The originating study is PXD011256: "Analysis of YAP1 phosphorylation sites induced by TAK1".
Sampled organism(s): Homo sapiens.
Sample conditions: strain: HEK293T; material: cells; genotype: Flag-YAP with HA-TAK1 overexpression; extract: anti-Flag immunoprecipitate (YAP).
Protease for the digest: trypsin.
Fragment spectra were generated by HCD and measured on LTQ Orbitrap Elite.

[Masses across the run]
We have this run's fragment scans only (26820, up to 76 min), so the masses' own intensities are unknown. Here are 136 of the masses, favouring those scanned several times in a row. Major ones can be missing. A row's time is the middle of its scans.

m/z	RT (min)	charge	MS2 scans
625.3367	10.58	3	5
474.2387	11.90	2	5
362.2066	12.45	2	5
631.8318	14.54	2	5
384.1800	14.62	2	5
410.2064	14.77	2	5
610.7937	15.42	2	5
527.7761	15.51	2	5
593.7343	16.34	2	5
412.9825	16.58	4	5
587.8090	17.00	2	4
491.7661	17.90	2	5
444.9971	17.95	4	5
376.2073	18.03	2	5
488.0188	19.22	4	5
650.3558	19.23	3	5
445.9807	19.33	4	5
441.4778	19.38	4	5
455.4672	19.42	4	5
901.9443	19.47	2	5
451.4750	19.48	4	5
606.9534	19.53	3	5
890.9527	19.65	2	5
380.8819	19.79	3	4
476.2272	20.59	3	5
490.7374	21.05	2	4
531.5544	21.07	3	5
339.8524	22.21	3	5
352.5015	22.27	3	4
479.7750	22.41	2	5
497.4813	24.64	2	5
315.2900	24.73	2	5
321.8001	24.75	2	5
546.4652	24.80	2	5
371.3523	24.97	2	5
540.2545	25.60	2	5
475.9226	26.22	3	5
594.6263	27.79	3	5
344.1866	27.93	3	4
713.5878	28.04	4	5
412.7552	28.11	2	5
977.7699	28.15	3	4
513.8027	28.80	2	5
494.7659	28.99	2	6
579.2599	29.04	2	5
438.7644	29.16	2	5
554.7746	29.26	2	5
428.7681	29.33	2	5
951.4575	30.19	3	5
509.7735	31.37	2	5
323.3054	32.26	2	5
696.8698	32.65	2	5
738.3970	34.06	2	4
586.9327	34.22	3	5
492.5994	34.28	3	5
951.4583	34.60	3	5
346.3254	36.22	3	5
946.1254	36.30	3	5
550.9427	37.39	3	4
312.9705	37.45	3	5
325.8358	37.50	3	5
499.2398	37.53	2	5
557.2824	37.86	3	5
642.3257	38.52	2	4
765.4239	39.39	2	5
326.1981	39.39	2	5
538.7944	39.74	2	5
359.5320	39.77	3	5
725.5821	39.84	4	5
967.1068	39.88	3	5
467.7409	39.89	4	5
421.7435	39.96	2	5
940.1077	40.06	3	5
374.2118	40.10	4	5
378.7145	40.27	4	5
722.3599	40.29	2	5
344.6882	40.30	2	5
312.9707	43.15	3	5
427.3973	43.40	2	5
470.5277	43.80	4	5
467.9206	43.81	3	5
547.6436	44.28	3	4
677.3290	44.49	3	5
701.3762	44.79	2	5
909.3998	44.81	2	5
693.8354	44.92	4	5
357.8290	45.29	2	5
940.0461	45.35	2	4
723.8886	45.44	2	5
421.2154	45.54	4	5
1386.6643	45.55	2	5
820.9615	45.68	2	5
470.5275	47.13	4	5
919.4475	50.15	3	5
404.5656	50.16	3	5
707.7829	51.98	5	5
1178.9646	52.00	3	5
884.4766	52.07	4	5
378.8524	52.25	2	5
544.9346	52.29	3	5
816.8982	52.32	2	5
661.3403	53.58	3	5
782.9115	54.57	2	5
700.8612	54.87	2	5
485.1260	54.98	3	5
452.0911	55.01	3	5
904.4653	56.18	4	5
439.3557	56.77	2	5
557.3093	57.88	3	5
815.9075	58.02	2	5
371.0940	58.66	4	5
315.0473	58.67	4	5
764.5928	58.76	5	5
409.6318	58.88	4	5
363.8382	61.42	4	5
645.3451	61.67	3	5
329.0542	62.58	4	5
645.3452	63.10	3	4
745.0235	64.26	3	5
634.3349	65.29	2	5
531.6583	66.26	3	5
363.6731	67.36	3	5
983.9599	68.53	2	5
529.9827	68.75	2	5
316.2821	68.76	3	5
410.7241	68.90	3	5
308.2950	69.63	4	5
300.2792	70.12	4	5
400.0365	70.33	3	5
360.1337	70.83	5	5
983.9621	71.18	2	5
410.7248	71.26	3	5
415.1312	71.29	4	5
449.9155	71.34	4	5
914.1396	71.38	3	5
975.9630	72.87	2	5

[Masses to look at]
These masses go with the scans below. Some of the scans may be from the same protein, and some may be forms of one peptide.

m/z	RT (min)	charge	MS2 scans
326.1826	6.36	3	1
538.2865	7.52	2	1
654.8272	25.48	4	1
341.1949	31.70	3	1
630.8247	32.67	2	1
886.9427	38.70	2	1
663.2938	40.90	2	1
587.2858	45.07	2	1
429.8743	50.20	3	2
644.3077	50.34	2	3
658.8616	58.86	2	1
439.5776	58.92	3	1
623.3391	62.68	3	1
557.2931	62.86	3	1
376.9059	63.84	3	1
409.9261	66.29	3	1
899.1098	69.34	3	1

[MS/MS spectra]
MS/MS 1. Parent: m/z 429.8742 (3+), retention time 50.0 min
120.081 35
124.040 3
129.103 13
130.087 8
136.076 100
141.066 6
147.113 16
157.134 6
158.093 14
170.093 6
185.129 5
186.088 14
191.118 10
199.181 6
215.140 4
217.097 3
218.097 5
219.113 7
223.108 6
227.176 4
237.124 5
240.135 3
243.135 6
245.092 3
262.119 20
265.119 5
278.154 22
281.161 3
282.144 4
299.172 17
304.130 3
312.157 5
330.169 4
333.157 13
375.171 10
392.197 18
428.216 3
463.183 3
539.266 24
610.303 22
Proposed peptides:
1. NALESYAFNMK | near certain, 99%
Fragment matches:
- 120.081: immonium F
- 129.103: y1-H2O
- 130.087: y1-NH3
- 136.076: immonium Y
- 147.113: y1
- 157.134: AL-CO internal
- 158.093: a2
- 185.129: AL internal
- 186.088: b2
- 191.118: AF-CO internal
- 215.140: LE-CO internal
- 219.113: AF internal
- 243.135: LE internal
- 262.119: FN internal
- 278.154: y2
- 281.161: b3-H2O
- 282.144: b3-NH3
- 299.172: b3
- 312.157: LES-H2O internal
- 330.169: LES internal
- 333.157: AFN internal
- 375.171: y3-NH3
- 392.197: y3
- 428.216: b4
- 539.266: y4
- 610.303: y5

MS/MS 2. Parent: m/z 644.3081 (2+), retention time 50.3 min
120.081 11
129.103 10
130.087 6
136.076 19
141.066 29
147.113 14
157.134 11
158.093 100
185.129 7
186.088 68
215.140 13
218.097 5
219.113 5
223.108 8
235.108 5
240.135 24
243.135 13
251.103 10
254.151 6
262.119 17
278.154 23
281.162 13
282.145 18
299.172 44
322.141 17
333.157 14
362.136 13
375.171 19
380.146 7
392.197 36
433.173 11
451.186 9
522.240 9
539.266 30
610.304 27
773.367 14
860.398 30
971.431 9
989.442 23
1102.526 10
Same neutral mass as scan 1, at another charge and at about the same time. The peaks in common include scan 1's b2, b3, y1, y2, y3, y4 and y5.
Proposed peptides:
1. NALESYAFNMK | near certain, 99%
Fragment matches:
- 120.081: immonium F
- 129.103: y1-H2O
- 130.087: y1-NH3
- 136.076: immonium Y
- 147.113: y1
- 157.134: AL-CO internal
- 158.093: a2
- 185.129: AL internal
- 186.088: b2
- 215.140: LE-CO internal
- 219.113: AF internal
- 223.108: SY-CO internal
- 235.108: YA internal
- 243.135: LE internal
- 251.103: SY internal
- 262.119: FN internal
- 278.154: y2
- 281.162: b3-H2O
- 282.145: b3-NH3
- 299.172: b3
- 322.141: SYA internal
- 333.157: AFN internal
- 362.136: ESY-H2O internal
- 375.171: y3-NH3
- 380.146: ESY internal
- 392.197: y3
- 451.186: ESYA internal
- 522.240: y4-NH3
- 539.266: y4
- 610.304: y5
- 773.367: y6
- 860.398: y7
- 971.431: y8-H2O
- 989.442: y8
- 1102.526: y9

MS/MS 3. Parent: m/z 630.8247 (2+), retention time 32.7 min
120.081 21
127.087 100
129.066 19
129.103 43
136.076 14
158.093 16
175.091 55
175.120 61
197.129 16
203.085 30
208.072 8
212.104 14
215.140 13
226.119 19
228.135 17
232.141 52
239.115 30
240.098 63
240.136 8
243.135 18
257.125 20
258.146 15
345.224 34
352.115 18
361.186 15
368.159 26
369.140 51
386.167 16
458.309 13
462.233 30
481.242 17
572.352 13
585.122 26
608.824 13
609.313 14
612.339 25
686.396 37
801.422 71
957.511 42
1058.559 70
Proposed peptides:
1. AMTK[Formyl]DNNLLGR | very likely, 90%
Fragment matches:
- 158.093: y1-NH3
- 175.091: a2
- 175.120: y1
- 203.085: b2
- 228.135: NL internal
- 232.141: y2
- 240.136: TK[Formyl]-H2O internal
- 258.146: TK[Formyl] internal
- 345.224: y3
- 386.167: K[Formyl]DN internal
- 458.309: y4
- 572.352: y5
- 686.396: y6
- 801.422: y7
- 957.511: y8
- 1058.559: y9

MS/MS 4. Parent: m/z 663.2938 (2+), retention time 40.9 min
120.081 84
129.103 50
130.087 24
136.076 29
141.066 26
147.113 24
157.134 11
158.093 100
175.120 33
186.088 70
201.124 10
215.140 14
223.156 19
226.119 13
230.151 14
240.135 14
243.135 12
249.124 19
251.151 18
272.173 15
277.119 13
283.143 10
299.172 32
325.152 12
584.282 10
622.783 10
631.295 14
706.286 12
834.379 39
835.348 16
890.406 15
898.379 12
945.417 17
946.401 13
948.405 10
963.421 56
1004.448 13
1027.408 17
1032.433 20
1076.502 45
Proposed peptides: not identified

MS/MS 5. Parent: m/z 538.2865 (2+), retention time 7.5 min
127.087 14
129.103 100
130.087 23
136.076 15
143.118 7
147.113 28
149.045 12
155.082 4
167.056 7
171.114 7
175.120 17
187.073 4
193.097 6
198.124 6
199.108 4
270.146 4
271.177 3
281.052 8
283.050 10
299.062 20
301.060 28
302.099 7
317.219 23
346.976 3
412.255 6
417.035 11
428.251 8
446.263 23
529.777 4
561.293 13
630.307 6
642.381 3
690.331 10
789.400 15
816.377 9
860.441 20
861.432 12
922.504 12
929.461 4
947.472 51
Proposed peptides:
1. KSAVEDEGLK | near certain, 99%
Fragment matches:
- 129.103: y1-H2O
- 130.087: y1-NH3
- 143.118: AV-CO internal
- 147.113: y1
- 171.114: AV internal
- 187.073: EG internal
- 198.124: b2-H2O
- 199.108: b2-NH3
- 270.146: b3-NH3
- 302.099: DEG internal
- 317.219: y3
- 428.251: y4-H2O
- 446.263: y4
- 529.777: parent-NH3^2
- 561.293: y5
- 630.307: b6
- 690.331: y6
- 789.400: y7
- 816.377: b8
- 860.441: y8
- 929.461: b9
- 947.472: y9

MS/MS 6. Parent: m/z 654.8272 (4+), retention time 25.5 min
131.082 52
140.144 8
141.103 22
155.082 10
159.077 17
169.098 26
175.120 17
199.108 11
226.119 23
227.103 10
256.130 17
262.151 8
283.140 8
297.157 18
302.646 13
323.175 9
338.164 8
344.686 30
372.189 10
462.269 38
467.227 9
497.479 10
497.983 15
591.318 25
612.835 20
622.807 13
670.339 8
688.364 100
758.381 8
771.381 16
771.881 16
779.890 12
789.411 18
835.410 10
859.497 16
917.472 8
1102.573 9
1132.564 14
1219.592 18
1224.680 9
Proposed peptides:
1. SAPASPNHAGVLSAHSSGAQTPESLSR | very likely, 90%
Fragment matches:
- 131.082: a2
- 141.103: AP-CO internal
- 159.077: b2
- 169.098: AP internal
- 175.120: y1
- 199.108: TP internal
- 227.103: PE internal
- 256.130: b3
- 262.151: y2
- 344.686: y6^2
- 462.269: y4
- 467.227: PASPN internal
- 591.318: y5
- 688.364: y6
- 789.411: y7
- 917.472: y8
- 1102.573: b12
- 1132.564: y11
- 1219.592: y12

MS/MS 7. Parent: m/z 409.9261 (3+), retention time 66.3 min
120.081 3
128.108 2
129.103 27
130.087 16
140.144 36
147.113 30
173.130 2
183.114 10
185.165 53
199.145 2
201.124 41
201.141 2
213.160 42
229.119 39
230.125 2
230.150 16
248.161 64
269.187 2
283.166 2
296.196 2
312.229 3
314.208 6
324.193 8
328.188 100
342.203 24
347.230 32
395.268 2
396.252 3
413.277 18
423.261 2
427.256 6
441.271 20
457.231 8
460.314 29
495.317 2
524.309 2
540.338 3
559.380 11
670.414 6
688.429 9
Proposed peptides:
1. VLDLVEVLVTK | near certain, 99%
Fragment matches:
- 129.103: y1-H2O
- 130.087: y1-NH3
- 147.113: y1
- 173.130: VT-CO internal
- 183.114: VT-H2O internal
- 185.165: a2
- 201.124: VT internal
- 213.160: b2
- 229.119: LD internal
- 230.150: y2-H2O
- 248.161: y2
- 296.196: LVT-H2O internal
- 312.229: VLV internal
- 314.208: LVT internal
- 328.188: b3
- 342.203: LDL internal
- 347.230: y3
- 413.277: a4
- 423.261: b4-H2O
- 441.271: b4
- 457.231: DLVE internal
- 460.314: y4
- 540.338: b5
- 559.380: y5
- 670.414: y6-H2O
- 688.429: y6

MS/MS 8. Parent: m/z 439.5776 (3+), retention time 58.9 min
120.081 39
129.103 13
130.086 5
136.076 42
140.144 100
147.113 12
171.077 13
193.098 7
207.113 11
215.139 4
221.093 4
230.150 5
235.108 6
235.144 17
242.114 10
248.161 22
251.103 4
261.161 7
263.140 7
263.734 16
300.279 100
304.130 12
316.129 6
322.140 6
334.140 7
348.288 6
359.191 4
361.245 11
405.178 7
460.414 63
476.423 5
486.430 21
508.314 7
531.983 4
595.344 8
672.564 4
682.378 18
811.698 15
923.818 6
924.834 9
Proposed peptides:
1. VYSTALSSFLTK | near certain, 99%
Fragment matches:
- 120.081: immonium F
- 129.103: y1-H2O
- 130.086: y1-NH3
- 136.076: immonium Y
- 147.113: y1
- 230.150: y2-H2O
- 235.144: a2
- 248.161: y2
- 263.140: b2
- 304.130: SSF-H2O internal
- 322.140: SSF internal
- 359.191: ALSS internal
- 361.245: y3
- 508.314: y4
- 595.344: y5
- 682.378: y6

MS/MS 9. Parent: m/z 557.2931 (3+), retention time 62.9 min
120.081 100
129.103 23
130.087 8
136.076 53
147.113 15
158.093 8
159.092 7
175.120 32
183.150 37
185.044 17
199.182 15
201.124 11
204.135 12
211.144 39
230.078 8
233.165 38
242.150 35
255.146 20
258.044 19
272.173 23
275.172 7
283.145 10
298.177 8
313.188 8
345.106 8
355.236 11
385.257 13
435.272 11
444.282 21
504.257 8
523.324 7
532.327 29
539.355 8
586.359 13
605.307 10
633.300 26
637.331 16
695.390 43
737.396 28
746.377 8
Proposed peptides:
1. IQLYDNDIYFIPR | near certain, 98%
Fragment matches:
- 120.081: immonium F
- 136.076: immonium Y
- 158.093: y1-NH3
- 175.120: y1
- 183.150: IP-CO internal
- 211.144: IP internal
- 230.078: DN internal
- 242.150: b2
- 255.146: y2-NH3
- 272.173: y2
- 345.106: DND internal
- 355.236: b3
- 385.257: y3
- 532.327: y4
- 695.390: y5

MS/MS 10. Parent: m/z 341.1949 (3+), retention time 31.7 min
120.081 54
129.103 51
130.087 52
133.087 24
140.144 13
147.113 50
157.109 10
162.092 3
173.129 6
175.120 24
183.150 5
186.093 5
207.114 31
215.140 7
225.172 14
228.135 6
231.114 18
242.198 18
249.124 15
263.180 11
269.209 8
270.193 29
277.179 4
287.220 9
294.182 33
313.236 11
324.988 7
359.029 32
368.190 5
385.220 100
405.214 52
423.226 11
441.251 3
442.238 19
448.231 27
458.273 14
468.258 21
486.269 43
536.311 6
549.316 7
Proposed peptides:
1. RLDTLEFK | near certain, 99%
Fragment matches:
- 120.081: immonium F
- 129.103: y1-H2O
- 130.087: y1-NH3
- 147.113: y1
- 215.140: TL internal
- 242.198: a2
- 270.193: b2
- 294.182: y2
- 368.190: b3-NH3
- 385.220: b3
- 405.214: y3-H2O
- 423.226: y3
- 458.273: a4
- 468.258: b4-H2O
- 486.269: b4
- 536.311: y4

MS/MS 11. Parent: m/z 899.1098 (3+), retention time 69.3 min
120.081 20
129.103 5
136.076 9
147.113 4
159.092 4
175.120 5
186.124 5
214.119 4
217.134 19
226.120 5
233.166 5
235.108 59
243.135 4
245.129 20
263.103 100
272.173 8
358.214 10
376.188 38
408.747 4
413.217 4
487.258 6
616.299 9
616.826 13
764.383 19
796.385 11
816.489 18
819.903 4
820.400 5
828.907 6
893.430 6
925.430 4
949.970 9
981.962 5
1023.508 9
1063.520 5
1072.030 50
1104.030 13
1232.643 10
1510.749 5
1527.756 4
Proposed peptides:
1. DFLLPFLEEPM[Oxidation]DTEADLQFRPR | very likely, 90%
Fragment matches:
- 120.081: immonium F
- 175.120: y1
- 217.134: PF-CO internal
- 235.108: a2
- 243.135: LE internal
- 245.129: PF internal
- 263.103: b2
- 272.173: y2
- 358.214: LPF internal
- 376.188: b3
- 408.747: y6^2
- 487.258: PFLE internal
- 616.299: PFLEE internal
- 616.826: y10^2
- 764.383: y13-CH4SO^2
- 796.385: y13^2
- 816.489: y6
- 893.430: parent-NH3^3
- 925.430: y15^2
- 949.970: y16-CH4SO^2
- 981.962: y16^2
- 1072.030: y18-CH4SO^2
- 1104.030: y18^2
- 1232.643: y10
- 1527.756: y13-CH4SO

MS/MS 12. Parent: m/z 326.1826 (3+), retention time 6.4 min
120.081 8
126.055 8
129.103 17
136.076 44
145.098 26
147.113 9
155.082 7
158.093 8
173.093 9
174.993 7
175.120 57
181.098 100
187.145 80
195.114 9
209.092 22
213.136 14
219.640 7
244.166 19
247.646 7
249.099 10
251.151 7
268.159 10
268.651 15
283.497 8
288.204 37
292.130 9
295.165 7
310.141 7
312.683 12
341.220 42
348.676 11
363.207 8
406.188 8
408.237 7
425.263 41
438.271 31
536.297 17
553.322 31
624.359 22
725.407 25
Proposed peptides:
1. YIFQLHR | likely, 70%
2. YIFQHLR | long shot, 5%
The peaks leave doubt about the order of one residue pair.
Fragment matches for the first candidate:
- 120.081: immonium F
- 136.076: immonium Y
- 158.093: y1-NH3
- 175.120: y1
- 213.136: y3^2
- 268.651: y4-NH3^2
- 408.237: y3-NH3
- 425.263: y3
- 536.297: y4-NH3
- 553.322: y4

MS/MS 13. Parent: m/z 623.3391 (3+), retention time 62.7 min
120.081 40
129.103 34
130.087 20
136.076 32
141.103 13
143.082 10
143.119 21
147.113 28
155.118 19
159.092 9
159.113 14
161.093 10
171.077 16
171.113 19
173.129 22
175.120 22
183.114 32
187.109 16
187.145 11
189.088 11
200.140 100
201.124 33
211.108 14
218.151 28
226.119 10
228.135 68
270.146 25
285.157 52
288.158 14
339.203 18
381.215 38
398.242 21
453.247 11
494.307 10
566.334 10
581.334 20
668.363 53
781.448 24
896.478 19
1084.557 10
Proposed peptides:
1. NLGIVSVTSTDISSLYAK | near certain, 99%
Fragment matches:
- 129.103: y1-H2O
- 130.087: y1-NH3
- 136.076: immonium Y
- 143.119: LG-CO internal
- 147.113: y1
- 159.113: VS-CO internal
- 161.093: TS-CO internal
- 171.077: TS-H2O internal
- 171.113: LG internal
- 187.109: VS internal
- 189.088: TS internal
- 200.140: a2
- 201.124: y2-NH3
- 211.108: b2-NH3
- 218.151: y2
- 228.135: b2
- 270.146: SVT-H2O internal
- 285.157: b3
- 288.158: SVT internal
- 381.215: y3
- 398.242: b4
- 566.334: b6-H2O
- 581.334: y5
- 668.363: y6
- 781.448: y7
- 896.478: y8
- 1084.557: y10

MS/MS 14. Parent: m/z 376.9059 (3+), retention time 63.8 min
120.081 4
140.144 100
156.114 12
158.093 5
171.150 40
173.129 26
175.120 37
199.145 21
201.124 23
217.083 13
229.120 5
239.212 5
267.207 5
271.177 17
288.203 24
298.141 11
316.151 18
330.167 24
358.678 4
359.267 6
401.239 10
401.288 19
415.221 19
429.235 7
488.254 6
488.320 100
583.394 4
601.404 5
Proposed peptides:
1. VVTDLISLIR | near certain, 99%
Fragment matches:
- 158.093: y1-NH3
- 171.150: a2
- 173.129: VT-CO internal
- 175.120: y1
- 199.145: b2
- 201.124: VT internal
- 217.083: TD internal
- 229.120: DL internal
- 271.177: y2-NH3
- 288.203: y2
- 298.141: VTD-H2O internal
- 316.151: VTD internal
- 330.167: TDL internal
- 401.288: y3
- 415.221: b4
- 429.235: VTDL internal
- 488.320: y4
- 583.394: y5-H2O
- 601.404: y5

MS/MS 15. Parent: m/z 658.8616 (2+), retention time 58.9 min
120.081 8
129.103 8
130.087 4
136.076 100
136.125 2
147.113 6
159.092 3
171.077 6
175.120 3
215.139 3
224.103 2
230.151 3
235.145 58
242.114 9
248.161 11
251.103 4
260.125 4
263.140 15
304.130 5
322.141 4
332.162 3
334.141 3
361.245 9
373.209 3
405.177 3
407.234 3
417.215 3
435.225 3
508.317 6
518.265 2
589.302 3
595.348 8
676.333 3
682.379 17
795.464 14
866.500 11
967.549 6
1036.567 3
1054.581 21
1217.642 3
The same neutral mass as scan 8, at another charge and at about the same time. The peaks in common include scan 8's b2, y1, y2, y3, y4, y5 and y6.
Proposed peptides:
1. VYSTALSSFLTK | near certain, 99%
Fragment matches:
- 120.081: immonium F
- 129.103: y1-H2O
- 130.087: y1-NH3
- 136.076: immonium Y
- 147.113: y1
- 215.139: LT internal
- 230.151: y2-H2O
- 235.145: a2
- 242.114: STA-H2O internal
- 248.161: y2
- 251.103: YS internal
- 260.125: STA internal
- 263.140: b2
- 304.130: SSF-H2O internal
- 322.141: SSF internal
- 332.162: b3-H2O
- 361.245: y3
- 373.209: STAL internal
- 435.225: LSSF internal
- 508.317: y4
- 595.348: y5
- 682.379: y6
- 795.464: y7
- 866.500: y8
- 967.549: y9
- 1036.567: y10-H2O
- 1054.581: y10
- 1217.642: y11

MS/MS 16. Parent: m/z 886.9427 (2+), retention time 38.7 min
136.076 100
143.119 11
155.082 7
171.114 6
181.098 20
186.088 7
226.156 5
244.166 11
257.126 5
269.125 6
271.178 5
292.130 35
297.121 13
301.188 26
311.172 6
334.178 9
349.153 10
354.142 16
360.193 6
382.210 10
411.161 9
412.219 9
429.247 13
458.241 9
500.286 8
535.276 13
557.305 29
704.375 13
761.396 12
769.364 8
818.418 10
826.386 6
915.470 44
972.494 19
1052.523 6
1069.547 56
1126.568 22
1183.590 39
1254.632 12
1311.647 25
Proposed peptides:
1. GLYQGAGGPGPGGFGAQGPK | near certain, 99%
Fragment matches:
- 136.076: immonium Y
- 143.119: a2
- 155.082: GP internal
- 171.114: b2
- 186.088: QG internal
- 226.156: y2-H2O
- 244.166: y2
- 257.126: QGA internal
- 269.125: GGPG internal
- 292.130: YQ internal
- 301.188: y3
- 334.178: b3
- 349.153: YQG internal
- 412.219: y4-NH3
- 429.247: y4
- 458.241: y10^2
- 500.286: y5
- 535.276: y12^2
- 557.305: y6
- 704.375: y7
- 761.396: y8
- 818.418: y9
- 915.470: y10
- 972.494: y11
- 1052.523: y12-NH3
- 1069.547: y12
- 1126.568: y13
- 1183.590: y14
- 1254.632: y15
- 1311.647: y16

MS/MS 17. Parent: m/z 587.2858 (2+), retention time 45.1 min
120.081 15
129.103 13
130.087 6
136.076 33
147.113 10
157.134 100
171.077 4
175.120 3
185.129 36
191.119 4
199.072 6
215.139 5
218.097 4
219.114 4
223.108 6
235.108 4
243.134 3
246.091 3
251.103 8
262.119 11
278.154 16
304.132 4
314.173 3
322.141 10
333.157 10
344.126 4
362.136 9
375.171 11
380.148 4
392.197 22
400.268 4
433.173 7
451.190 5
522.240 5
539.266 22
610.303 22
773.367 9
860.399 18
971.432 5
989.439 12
Against scan 1, this peptide measures about 114.04 Da lighter. The peaks in common include that scan's y1, y2, y3, y4 and y5. Shifted by that mass: scan 1's b3 to 185.129 (b2 here), b4 to 314.173 (b3 here).
Proposed peptides:
1. ALESYAFNMK | near certain, 99%
Fragment matches:
- 120.081: immonium F
- 129.103: y1-H2O
- 130.087: y1-NH3
- 136.076: immonium Y
- 147.113: y1
- 157.134: a2
- 185.129: b2
- 191.119: AF-CO internal
- 215.139: LE-CO internal
- 218.097: NM-CO internal
- 219.114: AF internal
- 223.108: SY-CO internal
- 235.108: YA internal
- 243.134: LE internal
- 246.091: NM internal
- 251.103: SY internal
- 262.119: FN internal
- 278.154: y2
- 304.132: SYA-H2O internal
- 314.173: b3
- 322.141: SYA internal
- 333.157: AFN internal
- 362.136: ESY-H2O internal
- 375.171: y3-NH3
- 380.148: ESY internal
- 392.197: y3
- 522.240: y4-NH3
- 539.266: y4
- 610.303: y5
- 773.367: y6
- 860.399: y7
- 971.432: y8-H2O
- 989.439: y8

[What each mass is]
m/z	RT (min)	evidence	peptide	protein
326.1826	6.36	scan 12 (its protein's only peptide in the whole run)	YIFQLHR (uncertain)	KY, if the peptide is right (rests on one peptide)
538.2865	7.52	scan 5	KSAVEDEGLK	HSPA1A
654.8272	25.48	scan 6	SAPASPNHAGVLSAHSSGAQTPESLSR	FOXK2
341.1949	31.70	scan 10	RLDTLEFK	RSBN1L
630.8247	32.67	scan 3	AMTK[Formyl]DNNLLGR	HSPA1A (or a close relative)
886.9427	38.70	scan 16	GLYQGAGGPGPGGFGAQGPK	HSPA1A
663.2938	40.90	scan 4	unassigned	-
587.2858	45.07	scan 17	ALESYAFNMK	HSPA1A (or a close relative)
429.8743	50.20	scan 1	NALESYAFNMK	HSPA1A (or a close relative)
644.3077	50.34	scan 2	NALESYAFNMK	HSPA1A (or a close relative)
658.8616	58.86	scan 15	VYSTALSSFLTK	MYBBP1A
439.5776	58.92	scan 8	VYSTALSSFLTK	MYBBP1A
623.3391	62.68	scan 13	NLGIVSVTSTDISSLYAK	TRMT1L
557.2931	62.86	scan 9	IQLYDNDIYFIPR	RSBN1L
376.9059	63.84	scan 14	VVTDLISLIR	COIL
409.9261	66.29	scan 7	VLDLVEVLVTK	MYBBP1A
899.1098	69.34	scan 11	DFLLPFLEEPM[Oxidation]DTEADLQFRPR	PSMD3

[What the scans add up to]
- Scans 1, 2, 3, 5, 16 and 17: 5 peptides of Heat shock 70 kDa protein 1A (HSPA1A, P0DMV8). These scans cover residues 448-458, 540-559 and 609-628 of its 641 residues. 3 of the peptides could also come from a close relative.
- Scans 7, 8 and 15: 2 peptides of Myb-binding protein 1A (MYBBP1A, Q9BQG0). These scans cover residues 828-838 and 977-988 of its 1328 residues.
- Scans 9 and 10: 2 peptides of Lysine-specific demethylase RSBN1L (RSBN1L, Q6PCB5). These scans cover residues 339-346 and 657-669 of its 846 residues.